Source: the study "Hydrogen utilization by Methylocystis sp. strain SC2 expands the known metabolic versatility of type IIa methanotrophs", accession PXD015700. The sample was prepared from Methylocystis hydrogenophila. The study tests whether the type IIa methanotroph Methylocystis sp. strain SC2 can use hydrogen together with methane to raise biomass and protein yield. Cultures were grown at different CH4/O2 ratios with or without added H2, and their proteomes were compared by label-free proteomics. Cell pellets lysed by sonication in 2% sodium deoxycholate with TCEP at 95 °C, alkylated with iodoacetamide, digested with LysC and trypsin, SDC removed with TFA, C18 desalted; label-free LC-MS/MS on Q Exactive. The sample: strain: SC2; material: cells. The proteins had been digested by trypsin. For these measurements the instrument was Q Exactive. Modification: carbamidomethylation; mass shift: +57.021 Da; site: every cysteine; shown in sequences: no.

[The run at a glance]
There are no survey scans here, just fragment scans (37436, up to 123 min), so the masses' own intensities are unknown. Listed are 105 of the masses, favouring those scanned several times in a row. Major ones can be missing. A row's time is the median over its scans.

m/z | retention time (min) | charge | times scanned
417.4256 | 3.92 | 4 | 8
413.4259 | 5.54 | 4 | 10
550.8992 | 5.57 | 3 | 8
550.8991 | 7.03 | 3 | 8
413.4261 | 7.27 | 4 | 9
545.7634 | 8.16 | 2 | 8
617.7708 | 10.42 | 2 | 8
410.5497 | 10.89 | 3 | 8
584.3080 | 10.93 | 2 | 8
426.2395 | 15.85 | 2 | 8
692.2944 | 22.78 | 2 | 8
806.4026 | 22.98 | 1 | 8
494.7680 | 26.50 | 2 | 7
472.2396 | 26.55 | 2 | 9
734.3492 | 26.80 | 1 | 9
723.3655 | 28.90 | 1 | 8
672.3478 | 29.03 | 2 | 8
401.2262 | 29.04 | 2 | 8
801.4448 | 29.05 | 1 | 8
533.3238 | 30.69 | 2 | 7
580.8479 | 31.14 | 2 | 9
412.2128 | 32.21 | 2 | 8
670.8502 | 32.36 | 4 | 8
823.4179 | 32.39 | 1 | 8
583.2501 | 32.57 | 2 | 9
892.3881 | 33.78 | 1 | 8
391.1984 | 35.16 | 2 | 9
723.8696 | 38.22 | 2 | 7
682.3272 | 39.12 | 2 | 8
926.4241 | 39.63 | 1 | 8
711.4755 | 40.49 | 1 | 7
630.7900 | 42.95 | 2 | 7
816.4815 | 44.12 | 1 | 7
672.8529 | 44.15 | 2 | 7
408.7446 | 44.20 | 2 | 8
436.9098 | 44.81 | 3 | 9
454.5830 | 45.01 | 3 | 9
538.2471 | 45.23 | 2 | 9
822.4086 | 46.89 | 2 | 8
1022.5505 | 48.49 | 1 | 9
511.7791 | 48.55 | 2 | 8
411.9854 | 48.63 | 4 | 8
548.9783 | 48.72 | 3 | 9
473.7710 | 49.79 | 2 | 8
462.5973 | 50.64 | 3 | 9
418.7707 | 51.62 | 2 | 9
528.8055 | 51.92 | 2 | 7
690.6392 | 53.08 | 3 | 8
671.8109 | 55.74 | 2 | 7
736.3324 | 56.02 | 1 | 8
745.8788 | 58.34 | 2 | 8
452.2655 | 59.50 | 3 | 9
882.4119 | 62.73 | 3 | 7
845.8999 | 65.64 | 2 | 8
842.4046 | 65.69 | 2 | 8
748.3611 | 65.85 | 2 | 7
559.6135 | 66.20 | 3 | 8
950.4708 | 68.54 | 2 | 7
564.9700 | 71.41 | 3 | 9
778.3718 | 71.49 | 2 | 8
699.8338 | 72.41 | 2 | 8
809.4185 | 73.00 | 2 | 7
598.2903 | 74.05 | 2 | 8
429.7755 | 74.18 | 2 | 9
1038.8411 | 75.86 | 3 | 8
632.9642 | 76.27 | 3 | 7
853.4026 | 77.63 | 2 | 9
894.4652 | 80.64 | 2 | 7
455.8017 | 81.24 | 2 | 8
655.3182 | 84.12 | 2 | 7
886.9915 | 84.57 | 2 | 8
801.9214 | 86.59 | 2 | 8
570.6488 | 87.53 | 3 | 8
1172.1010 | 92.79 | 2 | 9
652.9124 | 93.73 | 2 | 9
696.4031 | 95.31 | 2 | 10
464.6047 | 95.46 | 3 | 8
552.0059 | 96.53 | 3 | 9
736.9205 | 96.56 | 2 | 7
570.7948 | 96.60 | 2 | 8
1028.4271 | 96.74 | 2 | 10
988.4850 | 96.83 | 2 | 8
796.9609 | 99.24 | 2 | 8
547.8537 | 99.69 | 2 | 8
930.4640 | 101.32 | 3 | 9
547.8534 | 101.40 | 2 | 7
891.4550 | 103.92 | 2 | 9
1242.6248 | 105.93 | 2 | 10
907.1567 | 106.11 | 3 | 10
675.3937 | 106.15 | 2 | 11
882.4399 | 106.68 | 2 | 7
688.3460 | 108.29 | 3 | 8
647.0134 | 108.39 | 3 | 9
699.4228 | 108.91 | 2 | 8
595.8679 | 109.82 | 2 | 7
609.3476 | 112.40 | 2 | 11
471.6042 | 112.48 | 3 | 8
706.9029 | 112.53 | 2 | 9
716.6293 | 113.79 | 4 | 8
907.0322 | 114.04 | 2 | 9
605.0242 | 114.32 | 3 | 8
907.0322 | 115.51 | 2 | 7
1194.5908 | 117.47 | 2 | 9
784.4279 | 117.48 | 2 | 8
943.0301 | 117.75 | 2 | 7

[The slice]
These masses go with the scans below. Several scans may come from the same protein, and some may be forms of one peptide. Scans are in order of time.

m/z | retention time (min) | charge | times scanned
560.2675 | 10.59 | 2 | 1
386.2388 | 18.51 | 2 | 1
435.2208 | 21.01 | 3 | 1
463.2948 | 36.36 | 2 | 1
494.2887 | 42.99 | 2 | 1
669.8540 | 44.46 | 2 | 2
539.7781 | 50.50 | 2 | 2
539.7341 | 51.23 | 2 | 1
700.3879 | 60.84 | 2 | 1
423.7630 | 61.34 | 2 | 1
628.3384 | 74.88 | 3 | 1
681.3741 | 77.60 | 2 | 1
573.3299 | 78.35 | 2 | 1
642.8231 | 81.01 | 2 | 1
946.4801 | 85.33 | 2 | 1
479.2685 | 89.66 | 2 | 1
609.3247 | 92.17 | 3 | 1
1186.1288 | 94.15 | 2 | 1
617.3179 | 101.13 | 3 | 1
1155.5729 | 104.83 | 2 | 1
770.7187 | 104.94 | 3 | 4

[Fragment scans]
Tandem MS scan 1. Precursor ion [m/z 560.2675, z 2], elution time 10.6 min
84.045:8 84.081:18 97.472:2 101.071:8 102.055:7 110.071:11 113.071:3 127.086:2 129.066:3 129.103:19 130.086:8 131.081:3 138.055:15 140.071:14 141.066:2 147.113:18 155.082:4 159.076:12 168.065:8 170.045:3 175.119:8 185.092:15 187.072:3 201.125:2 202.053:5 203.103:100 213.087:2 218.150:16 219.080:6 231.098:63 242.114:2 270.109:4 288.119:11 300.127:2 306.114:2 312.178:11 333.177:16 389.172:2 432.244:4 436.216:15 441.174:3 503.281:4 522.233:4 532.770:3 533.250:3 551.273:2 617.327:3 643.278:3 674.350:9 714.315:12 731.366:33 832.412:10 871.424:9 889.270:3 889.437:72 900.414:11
Assignment: TEGTGGNAVDAK
Posterior probability: 99%
Peaks accounted for: y(1) (147.11) | y(2) (218.15) | y(3) (333.18) | y(4) (432.24) | y(5) (503.28) | y(6) (617.33) | y(7) (674.35) | y(8) (731.37) | y(9) (832.41) | y(10) (889.44) | b(2) (231.10) | b(3) (288.12) | b(4) (389.17) | y(1)-H2O (129.10) | y(1)-NH3 (130.09) | y(2)-NH3 (201.13) | y(10)-H2O (871.42) | y(10)-H2O++ (436.22) | b(2)-H2O (213.09) | b(3)-H2O (270.11) | a(2) (203.10) | internal-GT-CO (131.08) | internal-GT-H2O (141.07) | internal-GT (159.08) | internal-EG (187.07) | immonium E-H2O (84.05) | immonium K-NH3 (84.08) | immonium E (102.06)

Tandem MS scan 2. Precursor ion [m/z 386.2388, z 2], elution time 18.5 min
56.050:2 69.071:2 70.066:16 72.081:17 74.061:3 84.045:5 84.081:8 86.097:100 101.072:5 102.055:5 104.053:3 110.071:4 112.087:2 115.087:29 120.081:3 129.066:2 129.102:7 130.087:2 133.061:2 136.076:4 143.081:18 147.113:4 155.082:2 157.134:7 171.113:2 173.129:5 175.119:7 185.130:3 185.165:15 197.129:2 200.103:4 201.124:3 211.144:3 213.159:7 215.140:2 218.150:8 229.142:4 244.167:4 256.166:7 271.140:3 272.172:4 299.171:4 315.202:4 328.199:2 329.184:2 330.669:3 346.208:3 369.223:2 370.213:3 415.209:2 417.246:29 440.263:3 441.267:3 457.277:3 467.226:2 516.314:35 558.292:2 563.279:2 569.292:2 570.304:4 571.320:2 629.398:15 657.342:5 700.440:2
Assignment: AAIDIIR
Posterior probability: 30%
Lower-ranked matches: none of these (70%)
Peaks accounted for: y(1) (175.12) | y(4) (516.31) | y(5) (629.40) | y(5)++ (315.20) | y(6) (700.44) | b(2) (143.08) | b(3) (256.17) | a(2) (115.09) | internal-AI-CO (157.13) | internal-AI (185.13) | immonium L/I (86.10) | immonium R-NH3 (112.09)

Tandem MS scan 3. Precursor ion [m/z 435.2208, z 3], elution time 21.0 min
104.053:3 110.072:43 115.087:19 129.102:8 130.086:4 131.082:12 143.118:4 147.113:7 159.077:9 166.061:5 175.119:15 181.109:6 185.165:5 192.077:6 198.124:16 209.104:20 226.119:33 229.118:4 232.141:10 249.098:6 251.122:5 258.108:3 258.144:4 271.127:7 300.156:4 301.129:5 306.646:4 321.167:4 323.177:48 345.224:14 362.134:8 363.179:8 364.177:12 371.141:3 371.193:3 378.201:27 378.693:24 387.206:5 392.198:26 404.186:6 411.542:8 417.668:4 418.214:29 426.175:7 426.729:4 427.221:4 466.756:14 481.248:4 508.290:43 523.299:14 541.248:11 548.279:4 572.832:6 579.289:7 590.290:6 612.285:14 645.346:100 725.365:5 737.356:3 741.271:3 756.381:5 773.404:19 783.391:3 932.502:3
Assignment: AHLDAAIAHNDR
Posterior probability: 99%
Peaks accounted for: y(1) (175.12) | y(3) (404.19) | y(4) (541.25) | y(4)++ (271.13) | y(5) (612.29) | y(5)++ (306.65) | y(6) (725.37) | y(10)++ (548.28) | y(11)+++ (411.54) | b(2) (209.10) | b(6) (579.29) | a(2) (181.11) | immonium H (110.07)

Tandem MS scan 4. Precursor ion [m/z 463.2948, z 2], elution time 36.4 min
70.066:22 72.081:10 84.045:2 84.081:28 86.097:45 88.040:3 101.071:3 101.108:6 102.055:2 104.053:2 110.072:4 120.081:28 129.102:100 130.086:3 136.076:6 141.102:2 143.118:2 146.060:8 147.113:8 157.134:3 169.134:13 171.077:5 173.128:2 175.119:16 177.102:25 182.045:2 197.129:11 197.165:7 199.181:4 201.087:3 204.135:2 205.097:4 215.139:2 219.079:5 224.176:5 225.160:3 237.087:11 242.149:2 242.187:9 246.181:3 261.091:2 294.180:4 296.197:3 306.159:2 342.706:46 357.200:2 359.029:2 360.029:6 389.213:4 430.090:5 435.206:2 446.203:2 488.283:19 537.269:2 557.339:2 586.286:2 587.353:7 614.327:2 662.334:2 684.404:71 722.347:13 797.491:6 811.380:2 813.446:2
Assignment: KLPVVVDR
Posterior probability: 99%
Peaks accounted for: y(1) (175.12) | y(3) (389.21) | y(4) (488.28) | y(5) (587.35) | y(5)++ (294.18) | y(6) (684.40) | y(6)++ (342.71) | y(7) (797.49) | b(2) (242.19) | b(2)-H2O (224.18) | b(2)-NH3 (225.16) | a(1) (101.11) | internal-PV-CO (169.13) | internal-PV (197.13) | internal-PVV (296.20) | immonium P (70.07) | immonium V (72.08) | immonium K-NH3 (84.08) | immonium L/I (86.10) | immonium D (88.04)

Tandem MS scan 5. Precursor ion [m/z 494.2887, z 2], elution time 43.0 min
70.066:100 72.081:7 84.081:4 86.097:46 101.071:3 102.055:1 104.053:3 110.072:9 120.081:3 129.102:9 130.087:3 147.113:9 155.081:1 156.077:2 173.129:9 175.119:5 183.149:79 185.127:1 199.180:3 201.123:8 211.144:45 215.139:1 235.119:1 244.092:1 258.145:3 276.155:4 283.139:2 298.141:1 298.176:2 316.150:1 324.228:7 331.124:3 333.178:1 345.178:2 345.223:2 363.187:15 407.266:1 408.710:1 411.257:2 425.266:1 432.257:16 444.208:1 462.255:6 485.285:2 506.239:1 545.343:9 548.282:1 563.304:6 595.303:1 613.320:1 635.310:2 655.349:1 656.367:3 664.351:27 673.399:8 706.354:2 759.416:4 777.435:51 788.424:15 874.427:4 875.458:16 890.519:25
Assignment: KWGALSVAR
Posterior probability: 70%
Lower-ranked matches: none of these (30%)
Peaks accounted for: y(1) (175.12) | y(3) (345.22) | y(4) (432.26) | y(5) (545.34) | y(7) (673.40) | y(7)-NH3 (656.37) | p-H2O++ (485.29) | immonium V (72.08) | immonium K-NH3 (84.08) | immonium L/I (86.10)
Likely also present: LSDQISGLR/2 at m/z 494.77, with b(2) (201.12) | b(3) (316.15) | b(4) (444.21) | y(7) (788.42) | y(8) (875.46)

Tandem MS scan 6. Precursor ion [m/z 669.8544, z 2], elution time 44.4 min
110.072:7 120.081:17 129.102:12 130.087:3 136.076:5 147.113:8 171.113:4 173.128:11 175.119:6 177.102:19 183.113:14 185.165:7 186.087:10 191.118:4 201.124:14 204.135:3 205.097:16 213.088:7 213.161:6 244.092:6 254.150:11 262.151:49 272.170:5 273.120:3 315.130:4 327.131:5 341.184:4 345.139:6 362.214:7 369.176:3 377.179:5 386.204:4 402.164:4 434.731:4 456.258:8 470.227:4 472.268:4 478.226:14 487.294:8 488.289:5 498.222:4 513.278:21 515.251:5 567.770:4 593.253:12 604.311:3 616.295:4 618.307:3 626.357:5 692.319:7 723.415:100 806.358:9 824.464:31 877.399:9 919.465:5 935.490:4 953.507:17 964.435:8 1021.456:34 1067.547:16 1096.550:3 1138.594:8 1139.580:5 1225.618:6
Assignment: LSANETPLGPSPR
Posterior probability: 99%
Peaks accounted for: y(1) (175.12) | y(2) (272.17) | y(4) (456.26) | y(5) (513.28) | y(6) (626.36) | y(7) (723.42) | y(7)++ (362.21) | y(8) (824.46) | y(9) (953.51) | y(11) (1138.59) | y(12) (1225.62) | b(2) (201.12) | b(4) (386.20) | b(5) (515.25) | b(6) (616.30) | b(11) (1067.55) | y(9)-H2O (935.49) | y(12)-H2O++ (604.31) | b(2)-H2O (183.11) | b(3)-H2O (254.15) | b(4)-NH3 (369.18) | b(5)-NH3 (498.22) | a(2) (173.13) | internal-LG (171.11) | internal-AN (186.09) | internal-NE (244.09) | internal-SAN (273.12) | internal-ANE (315.13) | internal-NET-H2O (327.13) | internal-NET (345.14) | internal-SANE (402.16)

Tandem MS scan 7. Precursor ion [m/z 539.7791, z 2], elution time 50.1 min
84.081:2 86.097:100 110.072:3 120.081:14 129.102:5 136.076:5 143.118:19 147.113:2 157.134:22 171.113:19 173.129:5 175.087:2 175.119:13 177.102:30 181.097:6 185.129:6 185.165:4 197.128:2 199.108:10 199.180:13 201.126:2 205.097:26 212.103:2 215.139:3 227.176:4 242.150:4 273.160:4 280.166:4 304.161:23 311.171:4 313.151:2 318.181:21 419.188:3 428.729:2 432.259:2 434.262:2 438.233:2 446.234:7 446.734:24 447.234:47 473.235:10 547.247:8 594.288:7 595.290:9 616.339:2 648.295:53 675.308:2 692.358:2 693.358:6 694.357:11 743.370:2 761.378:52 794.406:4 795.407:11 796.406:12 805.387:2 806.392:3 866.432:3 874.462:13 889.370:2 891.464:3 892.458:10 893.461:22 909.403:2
Assignment: GFIITQDER
Posterior probability: 99%
Peaks accounted for: y(1) (175.12) | y(2) (304.16) | y(3) (419.19) | y(4) (547.25) | y(5) (648.30) | y(6) (761.38) | y(7) (874.46) | b(2) (205.10) | b(3) (318.18) | y(6)-H2O (743.37) | y(7)-H2O++ (428.73) | a(2) (177.10) | internal-IT-H2O (197.13) | internal-II-CO (199.18) | internal-IT (215.14) | internal-II (227.18) | immonium L/I (86.10) | immonium F (120.08)

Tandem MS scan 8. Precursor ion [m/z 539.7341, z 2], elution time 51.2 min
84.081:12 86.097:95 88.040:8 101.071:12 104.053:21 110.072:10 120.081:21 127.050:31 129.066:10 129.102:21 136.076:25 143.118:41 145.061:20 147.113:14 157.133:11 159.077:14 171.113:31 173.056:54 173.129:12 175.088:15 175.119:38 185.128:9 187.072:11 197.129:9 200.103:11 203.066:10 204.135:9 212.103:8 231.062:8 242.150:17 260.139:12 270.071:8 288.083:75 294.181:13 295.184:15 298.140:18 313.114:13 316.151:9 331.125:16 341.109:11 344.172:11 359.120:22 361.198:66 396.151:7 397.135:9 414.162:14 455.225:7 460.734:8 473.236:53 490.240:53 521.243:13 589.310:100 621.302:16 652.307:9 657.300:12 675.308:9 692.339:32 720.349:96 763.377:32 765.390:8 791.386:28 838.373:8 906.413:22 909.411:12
Assignment: GDDAMVEWR
Posterior probability: 99%
Peaks accounted for: y(1) (175.12) | y(2) (361.20) | y(3) (490.24) | y(4) (589.31) | y(5) (720.35) | y(6) (791.39) | y(7) (906.41) | b(2) (173.06) | b(3) (288.08) | b(4) (359.12) | y(2)-NH3 (344.17) | b(3)-H2O (270.07) | b(4)-H2O (341.11) | a(2) (145.06) | a(4) (331.13) | internal-DA-CO (159.08) | internal-DA (187.07) | internal-DD-CO (203.07) | internal-DD (231.06) | immonium D (88.04) | immonium M (104.05)

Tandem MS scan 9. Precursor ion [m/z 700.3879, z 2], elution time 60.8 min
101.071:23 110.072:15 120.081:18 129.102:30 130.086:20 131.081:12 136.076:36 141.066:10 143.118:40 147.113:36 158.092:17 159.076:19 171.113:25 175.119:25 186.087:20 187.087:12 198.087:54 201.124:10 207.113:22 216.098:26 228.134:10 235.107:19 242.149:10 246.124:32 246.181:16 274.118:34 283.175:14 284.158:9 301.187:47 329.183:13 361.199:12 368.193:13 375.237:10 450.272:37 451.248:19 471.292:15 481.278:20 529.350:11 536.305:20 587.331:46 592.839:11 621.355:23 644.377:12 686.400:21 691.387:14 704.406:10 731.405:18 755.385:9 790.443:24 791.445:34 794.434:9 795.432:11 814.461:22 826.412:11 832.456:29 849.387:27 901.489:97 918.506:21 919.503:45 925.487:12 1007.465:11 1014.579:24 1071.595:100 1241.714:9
Assignment: GTGLGLSQVHGFVK
Posterior probability: 99%
Peaks accounted for: y(1) (147.11) | y(2) (246.18) | y(4) (450.27) | y(5) (587.33) | y(6) (686.40) | y(7) (814.46) | y(8) (901.49) | y(8)++ (451.25) | y(9) (1014.58) | y(10) (1071.60) | y(10)++ (536.31) | y(11)++ (592.84) | y(12)++ (621.36) | b(2) (159.08) | b(3) (216.10) | b(4) (329.18) | y(1)-H2O (129.10) | y(1)-NH3 (130.09) | y(3)-H2O (375.24) | b(2)-H2O (141.07) | b(3)-H2O (198.09) | b(5)-H2O (368.19) | b(6)-H2O (481.28) | b(9)-H2O (795.43) | a(2) (131.08) | a(4) (301.19) | p-H2O++ (691.39) | internal-GL-CO (143.12) | internal-GL (171.11) | internal-LS (201.12) | internal-QV (228.13) | immonium Q (101.07) | immonium H (110.07) | immonium F (120.08)

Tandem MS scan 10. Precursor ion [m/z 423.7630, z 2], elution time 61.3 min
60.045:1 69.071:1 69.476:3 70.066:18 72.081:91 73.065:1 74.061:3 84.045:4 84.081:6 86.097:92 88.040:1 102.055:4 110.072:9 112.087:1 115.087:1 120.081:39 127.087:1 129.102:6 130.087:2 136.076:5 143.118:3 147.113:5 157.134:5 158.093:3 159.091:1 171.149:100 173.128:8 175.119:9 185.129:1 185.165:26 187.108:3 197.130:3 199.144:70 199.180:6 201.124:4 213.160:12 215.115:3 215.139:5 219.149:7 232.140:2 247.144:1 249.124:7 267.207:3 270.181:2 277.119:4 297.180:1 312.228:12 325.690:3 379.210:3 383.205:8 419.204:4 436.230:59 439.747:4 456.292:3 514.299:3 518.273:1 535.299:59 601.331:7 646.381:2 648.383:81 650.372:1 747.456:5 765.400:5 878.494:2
Assignment: VVIVGFGR
Posterior probability: 99%
Peaks accounted for: y(1) (175.12) | y(2) (232.14) | y(3) (379.21) | y(4) (436.23) | y(5) (535.30) | y(6) (648.38) | y(7) (747.46) | b(2) (199.14) | b(3) (312.23) | y(1)-NH3 (158.09) | y(2)-NH3 (215.12) | y(4)-NH3 (419.20) | y(5)-NH3 (518.27) | a(2) (171.15) | internal-VI-CO (185.17) | internal-VI (213.16) | internal-IVG (270.18) | immonium V (72.08) | immonium L/I (86.10) | immonium R-NH3 (112.09) | immonium F (120.08)

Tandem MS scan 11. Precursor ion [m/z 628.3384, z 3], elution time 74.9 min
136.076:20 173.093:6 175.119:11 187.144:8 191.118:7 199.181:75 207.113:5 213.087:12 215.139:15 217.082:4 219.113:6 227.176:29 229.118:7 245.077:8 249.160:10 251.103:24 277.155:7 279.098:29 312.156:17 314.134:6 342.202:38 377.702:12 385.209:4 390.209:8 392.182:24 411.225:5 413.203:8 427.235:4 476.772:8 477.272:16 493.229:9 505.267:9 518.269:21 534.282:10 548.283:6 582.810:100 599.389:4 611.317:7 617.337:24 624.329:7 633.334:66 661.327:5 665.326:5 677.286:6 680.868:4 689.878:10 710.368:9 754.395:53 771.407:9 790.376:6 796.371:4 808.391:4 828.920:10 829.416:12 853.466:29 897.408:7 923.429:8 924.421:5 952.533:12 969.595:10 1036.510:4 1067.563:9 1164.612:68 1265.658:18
Assignment: LLDYITPDVVHVQSAGR
Posterior probability: 99%
Peaks accounted for: y(1) (175.12) | y(4) (390.21) | y(5) (518.27) | y(6) (617.34) | y(7) (754.40) | y(7)++ (377.70) | y(8) (853.47) | y(8)++ (427.24) | y(9) (952.53) | y(9)++ (476.77) | y(10) (1067.56) | y(10)++ (534.28) | y(11) (1164.61) | y(11)++ (582.81) | y(12) (1265.66) | y(12)++ (633.33) | y(13)++ (689.88) | y(14)++ (771.41) | y(15)++ (828.92) | b(2) (227.18) | b(3) (342.20) | b(4) (505.27) | y(12)-H2O++ (624.33) | y(13)-H2O++ (680.87) | a(2) (199.18) | a(4) (477.27) | internal-IT-CO (187.14) | internal-PD (213.09) | internal-IT (215.14) | internal-LD (229.12) | internal-YI-CO (249.16) | internal-DY-CO (251.10) | internal-YI (277.16) | internal-DY (279.10) | internal-PDV (312.16) | internal-TPD (314.13) | internal-LDY (392.18) | internal-PDVV (411.23) | internal-TPDV (413.20) | internal-DYIT (493.23) | internal-PDVVH (548.28) | immonium Y (136.08) | y(15)++ iso1 (829.42)

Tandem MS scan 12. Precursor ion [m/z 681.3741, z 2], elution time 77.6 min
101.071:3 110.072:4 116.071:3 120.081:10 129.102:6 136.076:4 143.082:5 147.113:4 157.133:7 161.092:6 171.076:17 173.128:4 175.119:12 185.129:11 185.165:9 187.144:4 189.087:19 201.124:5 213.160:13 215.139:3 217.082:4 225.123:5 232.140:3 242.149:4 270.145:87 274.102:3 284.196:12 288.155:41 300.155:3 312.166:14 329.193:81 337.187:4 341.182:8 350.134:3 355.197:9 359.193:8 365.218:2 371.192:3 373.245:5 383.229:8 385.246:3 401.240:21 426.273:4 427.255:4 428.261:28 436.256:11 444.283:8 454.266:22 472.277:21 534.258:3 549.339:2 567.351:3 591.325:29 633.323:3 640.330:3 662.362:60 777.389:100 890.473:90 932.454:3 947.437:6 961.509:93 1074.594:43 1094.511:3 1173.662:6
Assignment: STVLAIDAYVPGR
Posterior probability: 99%
Peaks accounted for: y(1) (175.12) | y(2) (232.14) | y(3) (329.19) | y(4) (428.26) | y(5) (591.33) | y(6) (662.36) | y(7) (777.39) | y(8) (890.47) | y(9) (961.51) | y(10) (1074.59) | y(11) (1173.66) | b(2) (189.09) | b(3) (288.16) | b(4) (401.24) | b(5) (472.28) | y(3)-NH3 (312.17) | b(2)-H2O (171.08) | b(3)-H2O (270.15) | b(4)-H2O (383.23) | b(5)-H2O (454.27) | b(6)-H2O (567.35) | a(2) (161.09) | a(4) (373.25) | a(5) (444.28) | internal-LA-CO (157.13) | internal-TV-CO (173.13) | internal-LA (185.13) | internal-VL-CO (185.17) | internal-TV (201.12) | internal-VL (213.16) | internal-VLA (284.20) | internal-AID (300.16) | internal-DAY (350.13) | internal-AIDA (371.19) | internal-TVLA (385.25) | immonium Y (136.08)

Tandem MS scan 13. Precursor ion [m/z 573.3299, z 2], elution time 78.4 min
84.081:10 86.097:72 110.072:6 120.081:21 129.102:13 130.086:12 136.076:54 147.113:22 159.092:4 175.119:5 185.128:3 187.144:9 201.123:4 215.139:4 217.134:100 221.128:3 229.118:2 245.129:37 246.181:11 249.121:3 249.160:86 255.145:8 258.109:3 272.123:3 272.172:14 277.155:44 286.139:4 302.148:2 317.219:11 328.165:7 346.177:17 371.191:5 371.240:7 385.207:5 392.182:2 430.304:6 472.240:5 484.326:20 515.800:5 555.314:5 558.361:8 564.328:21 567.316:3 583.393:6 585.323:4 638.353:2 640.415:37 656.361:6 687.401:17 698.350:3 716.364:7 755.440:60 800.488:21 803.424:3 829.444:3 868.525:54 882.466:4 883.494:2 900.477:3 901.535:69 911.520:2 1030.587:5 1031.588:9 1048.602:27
Assignment: PFTLEQLAVK
Posterior probability: 99%
Peaks accounted for: y(1) (147.11) | y(2) (246.18) | y(3) (317.22) | y(4) (430.30) | y(5) (558.36) | y(6) (687.40) | y(7) (800.49) | y(8) (901.54) | y(9) (1048.60) | b(2) (245.13) | b(3) (346.18) | b(6) (716.36) | b(7) (829.44) | b(8) (900.48) | y(1)-H2O (129.10) | y(1)-NH3 (130.09) | y(9)-H2O (1030.59) | y(9)-H2O++ (515.80) | b(3)-H2O (328.17) | b(6)-H2O (698.35) | b(8)-H2O (882.47) | a(2) (217.13) | p-H2O++ (564.33) | internal-LA (185.13) | internal-TL-CO (187.14) | internal-TL (215.14) | internal-EQ (258.11) | internal-LEQ (371.19) | internal-TLEQ (472.24) | immonium K-NH3 (84.08) | immonium L/I (86.10) | immonium F (120.08)

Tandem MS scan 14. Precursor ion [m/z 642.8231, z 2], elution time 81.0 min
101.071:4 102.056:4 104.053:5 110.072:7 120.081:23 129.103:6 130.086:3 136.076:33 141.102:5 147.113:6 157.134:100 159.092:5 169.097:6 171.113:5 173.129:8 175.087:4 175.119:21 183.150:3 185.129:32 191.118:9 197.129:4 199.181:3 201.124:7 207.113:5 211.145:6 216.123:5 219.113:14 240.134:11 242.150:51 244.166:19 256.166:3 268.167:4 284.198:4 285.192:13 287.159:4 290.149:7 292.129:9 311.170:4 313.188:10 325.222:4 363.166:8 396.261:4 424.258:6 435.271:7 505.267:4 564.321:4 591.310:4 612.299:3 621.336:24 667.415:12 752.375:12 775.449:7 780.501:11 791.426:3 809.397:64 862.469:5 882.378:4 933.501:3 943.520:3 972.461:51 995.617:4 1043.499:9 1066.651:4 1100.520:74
Assignment: AIGAYGMGEFLR
Posterior probability: 99%
Peaks accounted for: y(1) (175.12) | y(3) (435.27) | y(5) (621.34) | y(6) (752.38) | y(7) (809.40) | y(8) (972.46) | y(9) (1043.50) | y(10) (1100.52) | b(2) (185.13) | b(3) (242.15) | b(4) (313.19) | a(2) (157.13) | a(4) (285.19) | internal-IG (171.11) | internal-GAY (292.13) | immonium E (102.06) | immonium M (104.05) | immonium F (120.08) | immonium Y (136.08)

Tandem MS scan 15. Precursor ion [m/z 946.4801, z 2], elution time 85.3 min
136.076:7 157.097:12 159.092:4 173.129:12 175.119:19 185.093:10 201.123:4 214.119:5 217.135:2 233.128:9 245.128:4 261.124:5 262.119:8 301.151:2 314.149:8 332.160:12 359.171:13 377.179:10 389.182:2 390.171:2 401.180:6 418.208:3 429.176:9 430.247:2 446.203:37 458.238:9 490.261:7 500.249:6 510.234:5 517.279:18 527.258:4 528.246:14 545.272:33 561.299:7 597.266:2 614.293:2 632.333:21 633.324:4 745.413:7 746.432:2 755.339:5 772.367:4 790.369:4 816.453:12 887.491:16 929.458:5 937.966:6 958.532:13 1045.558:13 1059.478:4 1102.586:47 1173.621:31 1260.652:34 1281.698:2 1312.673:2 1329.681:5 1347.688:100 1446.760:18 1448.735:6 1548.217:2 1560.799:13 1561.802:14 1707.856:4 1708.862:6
Assignment: SPFNVSSAGSAAAIAALSDR
Posterior probability: 99%
Peaks accounted for: y(1) (175.12) | y(3) (377.18) | y(4) (490.26) | y(5) (561.30) | y(6) (632.33) | y(7) (745.41) | y(8) (816.45) | y(9) (887.49) | y(10) (958.53) | y(11) (1045.56) | y(12) (1102.59) | y(13) (1173.62) | y(14) (1260.65) | y(15) (1347.69) | y(16) (1446.76) | y(17) (1560.80) | y(18) (1707.86) | b(2) (185.09) | b(3) (332.16) | b(4) (446.20) | b(5) (545.27) | b(8) (790.37) | y(3)-H2O (359.17) | y(15)-H2O (1329.68) | b(3)-H2O (314.15) | b(4)-NH3 (429.18) | b(5)-H2O (527.26) | b(5)-NH3 (528.25) | b(6)-H2O (614.29) | b(8)-H2O (772.37) | b(12)-NH3 (1059.48) | a(2) (157.10) | a(4) (418.21) | a(5) (517.28) | p-NH3++ (937.97) | internal-LS-CO (173.13) | internal-LS (201.12) | internal-NV (214.12) | internal-PF-CO (217.14) | internal-PF (245.13) | internal-FN (262.12) | internal-NVS (301.15) | internal-PFNV (458.24) | y(17) iso1 (1561.80) | y(18) iso1 (1708.86)

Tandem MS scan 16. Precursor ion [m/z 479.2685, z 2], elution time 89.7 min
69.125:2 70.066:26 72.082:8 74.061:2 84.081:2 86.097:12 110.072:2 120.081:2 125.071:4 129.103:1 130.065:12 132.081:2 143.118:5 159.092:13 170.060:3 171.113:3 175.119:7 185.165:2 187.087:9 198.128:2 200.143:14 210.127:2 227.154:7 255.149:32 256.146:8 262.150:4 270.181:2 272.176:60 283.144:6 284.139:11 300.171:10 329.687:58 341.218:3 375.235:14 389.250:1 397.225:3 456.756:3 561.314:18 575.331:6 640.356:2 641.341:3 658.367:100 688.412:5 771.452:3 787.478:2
Assignment: WLPWLSR
Posterior probability: 99%
Peaks accounted for: y(1) (175.12) | y(2) (262.15) | y(3) (375.24) | y(4) (561.31) | y(5) (658.37) | y(5)++ (329.69) | y(6) (771.45) | b(2) (300.17) | b(3) (397.23) | y(5)-H2O (640.36) | y(5)-NH3 (641.34) | a(2) (272.18) | internal-PW-CO (256.15) | internal-PW (284.14) | immonium P (70.07) | immonium L/I (86.10) | immonium W (159.09)

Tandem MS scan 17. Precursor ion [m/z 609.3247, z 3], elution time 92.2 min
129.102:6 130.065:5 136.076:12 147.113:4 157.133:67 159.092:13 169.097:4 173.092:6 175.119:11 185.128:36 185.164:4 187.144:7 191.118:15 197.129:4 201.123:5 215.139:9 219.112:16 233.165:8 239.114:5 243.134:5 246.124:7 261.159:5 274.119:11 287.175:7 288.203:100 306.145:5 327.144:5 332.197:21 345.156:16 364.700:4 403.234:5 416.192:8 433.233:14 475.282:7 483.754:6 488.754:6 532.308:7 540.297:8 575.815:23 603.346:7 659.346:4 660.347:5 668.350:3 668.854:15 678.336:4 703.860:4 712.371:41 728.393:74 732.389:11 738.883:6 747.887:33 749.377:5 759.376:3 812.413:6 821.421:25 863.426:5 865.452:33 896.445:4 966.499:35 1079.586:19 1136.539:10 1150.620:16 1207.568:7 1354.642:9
Assignment: ALFASWALTHPEVDLR
Posterior probability: 99%
Peaks accounted for: y(1) (175.12) | y(2) (288.20) | y(6) (728.39) | y(6)++ (364.70) | y(7) (865.45) | y(7)++ (433.23) | y(8) (966.50) | y(8)++ (483.75) | y(9) (1079.59) | y(9)++ (540.30) | y(10) (1150.62) | y(10)++ (575.82) | y(11)++ (668.85) | y(13)++ (747.89) | y(14)++ (821.42) | b(2) (185.13) | b(3) (332.20) | b(4) (403.23) | b(13)++ (712.37) | y(11)-NH3++ (660.35) | y(12)-NH3++ (703.86) | y(13)-H2O++ (738.88) | y(14)-H2O++ (812.41) | a(2) (157.13) | internal-LT-CO (187.14) | internal-FA-CO (191.12) | internal-LT-H2O (197.13) | internal-LT (215.14) | internal-FA (219.11) | internal-LF-CO (233.17) | internal-TH (239.11) | internal-SW-CO (246.12) | internal-LF (261.16) | internal-SW (274.12) | internal-FAS (306.15) | internal-ASW-H2O (327.14) | internal-ASW (345.16) | internal-ASWA (416.19) | immonium W (159.09)

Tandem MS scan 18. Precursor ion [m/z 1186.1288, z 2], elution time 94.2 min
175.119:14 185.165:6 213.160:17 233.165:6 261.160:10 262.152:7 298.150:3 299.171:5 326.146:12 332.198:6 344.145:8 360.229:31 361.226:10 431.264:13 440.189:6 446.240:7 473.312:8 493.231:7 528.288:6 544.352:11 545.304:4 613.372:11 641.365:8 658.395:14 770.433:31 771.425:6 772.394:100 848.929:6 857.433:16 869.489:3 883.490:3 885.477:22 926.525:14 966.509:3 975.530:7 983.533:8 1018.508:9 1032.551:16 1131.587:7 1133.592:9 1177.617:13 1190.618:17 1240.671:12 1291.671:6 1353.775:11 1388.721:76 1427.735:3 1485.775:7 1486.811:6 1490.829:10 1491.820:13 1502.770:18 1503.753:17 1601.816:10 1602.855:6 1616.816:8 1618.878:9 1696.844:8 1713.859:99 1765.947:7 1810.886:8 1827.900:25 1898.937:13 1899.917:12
Assignment: IVFLANPNNPTGTFLPANEVSR
Posterior probability: 90%
Peaks accounted for: y(1) (175.12) | y(2) (262.15) | y(7) (772.39) | y(8) (885.48) | y(9) (1032.55) | y(10) (1133.59) | y(11) (1190.62) | y(12) (1291.67) | y(13) (1388.72) | y(14) (1502.77) | y(15) (1616.82) | y(16) (1713.86) | y(16)++ (857.43) | y(17) (1827.90) | y(18) (1898.94) | b(2) (213.16) | b(3) (360.23) | b(4) (473.31) | b(5) (544.35) | b(6) (658.40) | b(8) (869.49) | b(9) (983.53) | y(16)-NH3 (1696.84) | y(16)-NH3++ (848.93) | y(17)-NH3 (1810.89) | b(6)-NH3 (641.37) | b(9)-NH3 (966.51) | a(2) (185.17) | p-NH3++ (1177.62) | internal-FL-CO (233.17) | internal-FL (261.16) | internal-LAN (299.17) | internal-NPN (326.15) | internal-FLA (332.20) | internal-VFLA (431.26) | internal-NPNN (440.19) | internal-FLAN (446.24)

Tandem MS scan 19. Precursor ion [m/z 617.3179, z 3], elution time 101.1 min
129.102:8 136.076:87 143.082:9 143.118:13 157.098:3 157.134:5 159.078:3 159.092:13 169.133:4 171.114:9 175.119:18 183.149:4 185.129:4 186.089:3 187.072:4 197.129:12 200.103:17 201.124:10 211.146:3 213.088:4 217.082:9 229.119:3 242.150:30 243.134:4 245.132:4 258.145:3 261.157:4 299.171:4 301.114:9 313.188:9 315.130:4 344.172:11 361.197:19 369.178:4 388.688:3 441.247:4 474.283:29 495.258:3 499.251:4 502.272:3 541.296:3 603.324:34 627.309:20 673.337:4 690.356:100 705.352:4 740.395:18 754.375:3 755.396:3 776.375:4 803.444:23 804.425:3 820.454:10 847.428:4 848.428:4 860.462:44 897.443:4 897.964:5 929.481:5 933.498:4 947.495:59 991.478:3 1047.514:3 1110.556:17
Assignment: not identified

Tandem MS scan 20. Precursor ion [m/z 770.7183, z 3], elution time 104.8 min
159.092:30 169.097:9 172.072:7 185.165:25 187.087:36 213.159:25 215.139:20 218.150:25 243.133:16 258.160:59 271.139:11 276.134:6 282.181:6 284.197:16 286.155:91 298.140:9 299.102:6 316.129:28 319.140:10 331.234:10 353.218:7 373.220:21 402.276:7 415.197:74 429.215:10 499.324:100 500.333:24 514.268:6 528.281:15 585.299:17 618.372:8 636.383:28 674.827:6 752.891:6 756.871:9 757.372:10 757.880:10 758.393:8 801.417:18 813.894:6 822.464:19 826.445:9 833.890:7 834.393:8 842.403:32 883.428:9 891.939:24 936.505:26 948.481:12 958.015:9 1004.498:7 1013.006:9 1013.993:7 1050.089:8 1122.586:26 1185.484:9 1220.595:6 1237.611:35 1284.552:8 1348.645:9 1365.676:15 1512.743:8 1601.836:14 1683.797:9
Assignment: VWEIVGNFQDWNWHPAIAK
Posterior probability: 99%
Peaks accounted for: y(2) (218.15) | y(3) (331.23) | y(5) (499.32) | y(6) (636.38) | y(7) (822.46) | y(8) (936.51) | y(9) (1122.59) | y(10) (1237.61) | y(11) (1365.68) | y(12) (1512.74) | y(12)++ (756.87) | y(13)++ (813.89) | y(14) (1683.80) | y(14)++ (842.40) | y(15)++ (891.94) | y(16)++ (948.48) | y(17)++ (1013.01) | b(2) (286.16) | b(3) (415.20) | b(4) (528.28) | y(10)-NH3 (1220.60) | y(11)-NH3 (1348.65) | y(11)-NH3++ (674.83) | y(14)-NH3++ (833.89) | y(15)-NH3++ (883.43) | y(17)-NH3++ (1004.50) | a(2) (258.16) | internal-PA (169.10) | internal-GN (172.07) | internal-IV-CO (185.17) | internal-IV (213.16) | internal-EI-CO (215.14) | internal-EI (243.13) | internal-VGN (271.14) | internal-FQ (276.13) | internal-PAI (282.18) | internal-WE (316.13) | internal-GNF (319.14) | internal-PAIA (353.22) | internal-WEI (429.22) | immonium W (159.09) | y(12)++ iso1 (757.37) | y(12)++ iso2 (757.88) | y(14)-NH3++ iso1 (834.39)

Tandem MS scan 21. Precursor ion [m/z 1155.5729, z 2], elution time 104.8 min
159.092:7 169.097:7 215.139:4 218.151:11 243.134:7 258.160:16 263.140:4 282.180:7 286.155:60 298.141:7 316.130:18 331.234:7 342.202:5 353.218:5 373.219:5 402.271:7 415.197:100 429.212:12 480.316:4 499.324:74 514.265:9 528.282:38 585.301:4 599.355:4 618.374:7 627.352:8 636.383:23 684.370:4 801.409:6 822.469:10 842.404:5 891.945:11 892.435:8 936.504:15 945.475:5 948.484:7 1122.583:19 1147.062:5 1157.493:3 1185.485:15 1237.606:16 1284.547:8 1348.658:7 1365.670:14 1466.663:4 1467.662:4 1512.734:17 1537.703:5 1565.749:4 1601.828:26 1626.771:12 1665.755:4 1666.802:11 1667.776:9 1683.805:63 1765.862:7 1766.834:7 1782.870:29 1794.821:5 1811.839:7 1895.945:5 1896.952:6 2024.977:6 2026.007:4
The same neutral mass as scan 20, in a different charge state and at about the same time. The peaks in common include that scan's y(9), y(10), y(11), y(12), y(14), y(14)++, y(15)++ and y(16)++.
Assignment: VWEIVGNFQDWNWHPAIAK
Posterior probability: 99%
Peaks accounted for: y(2) (218.15) | y(3) (331.23) | y(4) (402.27) | y(5) (499.32) | y(6) (636.38) | y(7) (822.47) | y(8) (936.50) | y(9) (1122.58) | y(10) (1237.61) | y(11) (1365.67) | y(12) (1512.73) | y(13) (1626.77) | y(14) (1683.81) | y(14)++ (842.40) | y(15) (1782.87) | y(15)++ (891.95) | y(16) (1895.95) | y(16)++ (948.48) | y(17) (2024.98) | b(2) (286.16) | b(3) (415.20) | b(4) (528.28) | b(5) (627.35) | b(6) (684.37) | b(8) (945.48) | b(14) (1811.84) | y(15)-NH3 (1765.86) | b(14)-NH3 (1794.82) | a(2) (258.16) | a(5) (599.36) | p-NH3++ (1147.06) | internal-PA (169.10) | internal-EI-CO (215.14) | internal-EI (243.13) | internal-PAI (282.18) | internal-WE (316.13) | internal-EIV (342.20) | internal-PAIA (353.22) | internal-WEI (429.21) | immonium W (159.09) | y(16) iso1 (1896.95)

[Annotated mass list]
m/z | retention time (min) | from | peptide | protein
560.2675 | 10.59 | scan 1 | TEGTGGNAVDAK | SRPBCC family protein (A0A3G8M9A3)
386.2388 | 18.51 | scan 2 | AAIDIIR (only a guess) | histidine kinase (A0A3G8M5J0), if the peptide is right
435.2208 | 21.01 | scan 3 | AHLDAAIAHNDR | hisC
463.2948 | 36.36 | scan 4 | KLPVVVDR | histidine kinase (A0A3G8M5J0)
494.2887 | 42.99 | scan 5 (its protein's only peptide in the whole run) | KWGALSVAR (uncertain) | Mannosyltransferase (A0A9W6LRZ9), if the peptide is right (rests on one peptide)
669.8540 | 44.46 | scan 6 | LSANETPLGPSPR | hisC
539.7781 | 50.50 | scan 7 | GFIITQDER | histidine kinase (A0A3G8M5J0)
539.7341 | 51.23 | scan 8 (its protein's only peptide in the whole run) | GDDAMVEWR | C-type lysozyme inhibitor domain-containing protein (A0A3G8M212) (rests on one peptide)
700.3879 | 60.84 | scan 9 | GTGLGLSQVHGFVK | histidine kinase (A0A3G8M5J0)
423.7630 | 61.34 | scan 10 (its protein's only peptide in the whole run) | VVIVGFGR | Potassium transporter TrkA (A0A9W6GRG5) (rests on one peptide)
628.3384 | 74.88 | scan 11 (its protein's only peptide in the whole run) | LLDYITPDVVHVQSAGR | sufC (rests on one peptide)
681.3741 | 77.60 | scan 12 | STVLAIDAYVPGR | hisC
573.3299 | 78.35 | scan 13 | PFTLEQLAVK | histidine kinase (A0A3G8M5J0)
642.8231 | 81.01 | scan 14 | AIGAYGMGEFLR | hisC
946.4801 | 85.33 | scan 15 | SPFNVSSAGSAAAIAALSDR | hisC
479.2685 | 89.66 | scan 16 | WLPWLSR | hisC
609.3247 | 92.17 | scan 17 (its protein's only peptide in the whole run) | ALFASWALTHPEVDLR | Oxygen sensor histidine kinase NreB (A0ABX6EHE2) (rests on one peptide)
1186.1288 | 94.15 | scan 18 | IVFLANPNNPTGTFLPANEVSR | hisC
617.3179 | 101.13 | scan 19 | not assigned | -
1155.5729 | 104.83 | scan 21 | VWEIVGNFQDWNWHPAIAK | SRPBCC family protein (A0A3G8M9A3)
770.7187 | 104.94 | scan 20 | VWEIVGNFQDWNWHPAIAK | SRPBCC family protein (A0A3G8M9A3)

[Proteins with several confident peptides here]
- Scans 1, 20 and 21: 2 peptides of SRPBCC family protein (EHO51_04230, A0A3G8M9A3, Methylocystis rosea). These scans cover residues 36-66 of its 169 residues.
- Scans 3, 6, 12, 14, 15, 16 and 18: 7 peptides of Histidinol-phosphate aminotransferase (hisC, A0ABX6EKD6, Methylocystis rosea). These scans cover residues 8-20, 32-44, 152-173, 247-285 and 330-341 of its 376 residues.
- Scans 4, 7, 9 and 13: 4 peptides of histidine kinase (EHO51_06575, A0A3G8M5J0, Methylocystis rosea). These scans cover residues 69-77, 88-95, 441-454 and 607-616 of its 624 residues. Scan 2 may belong here too.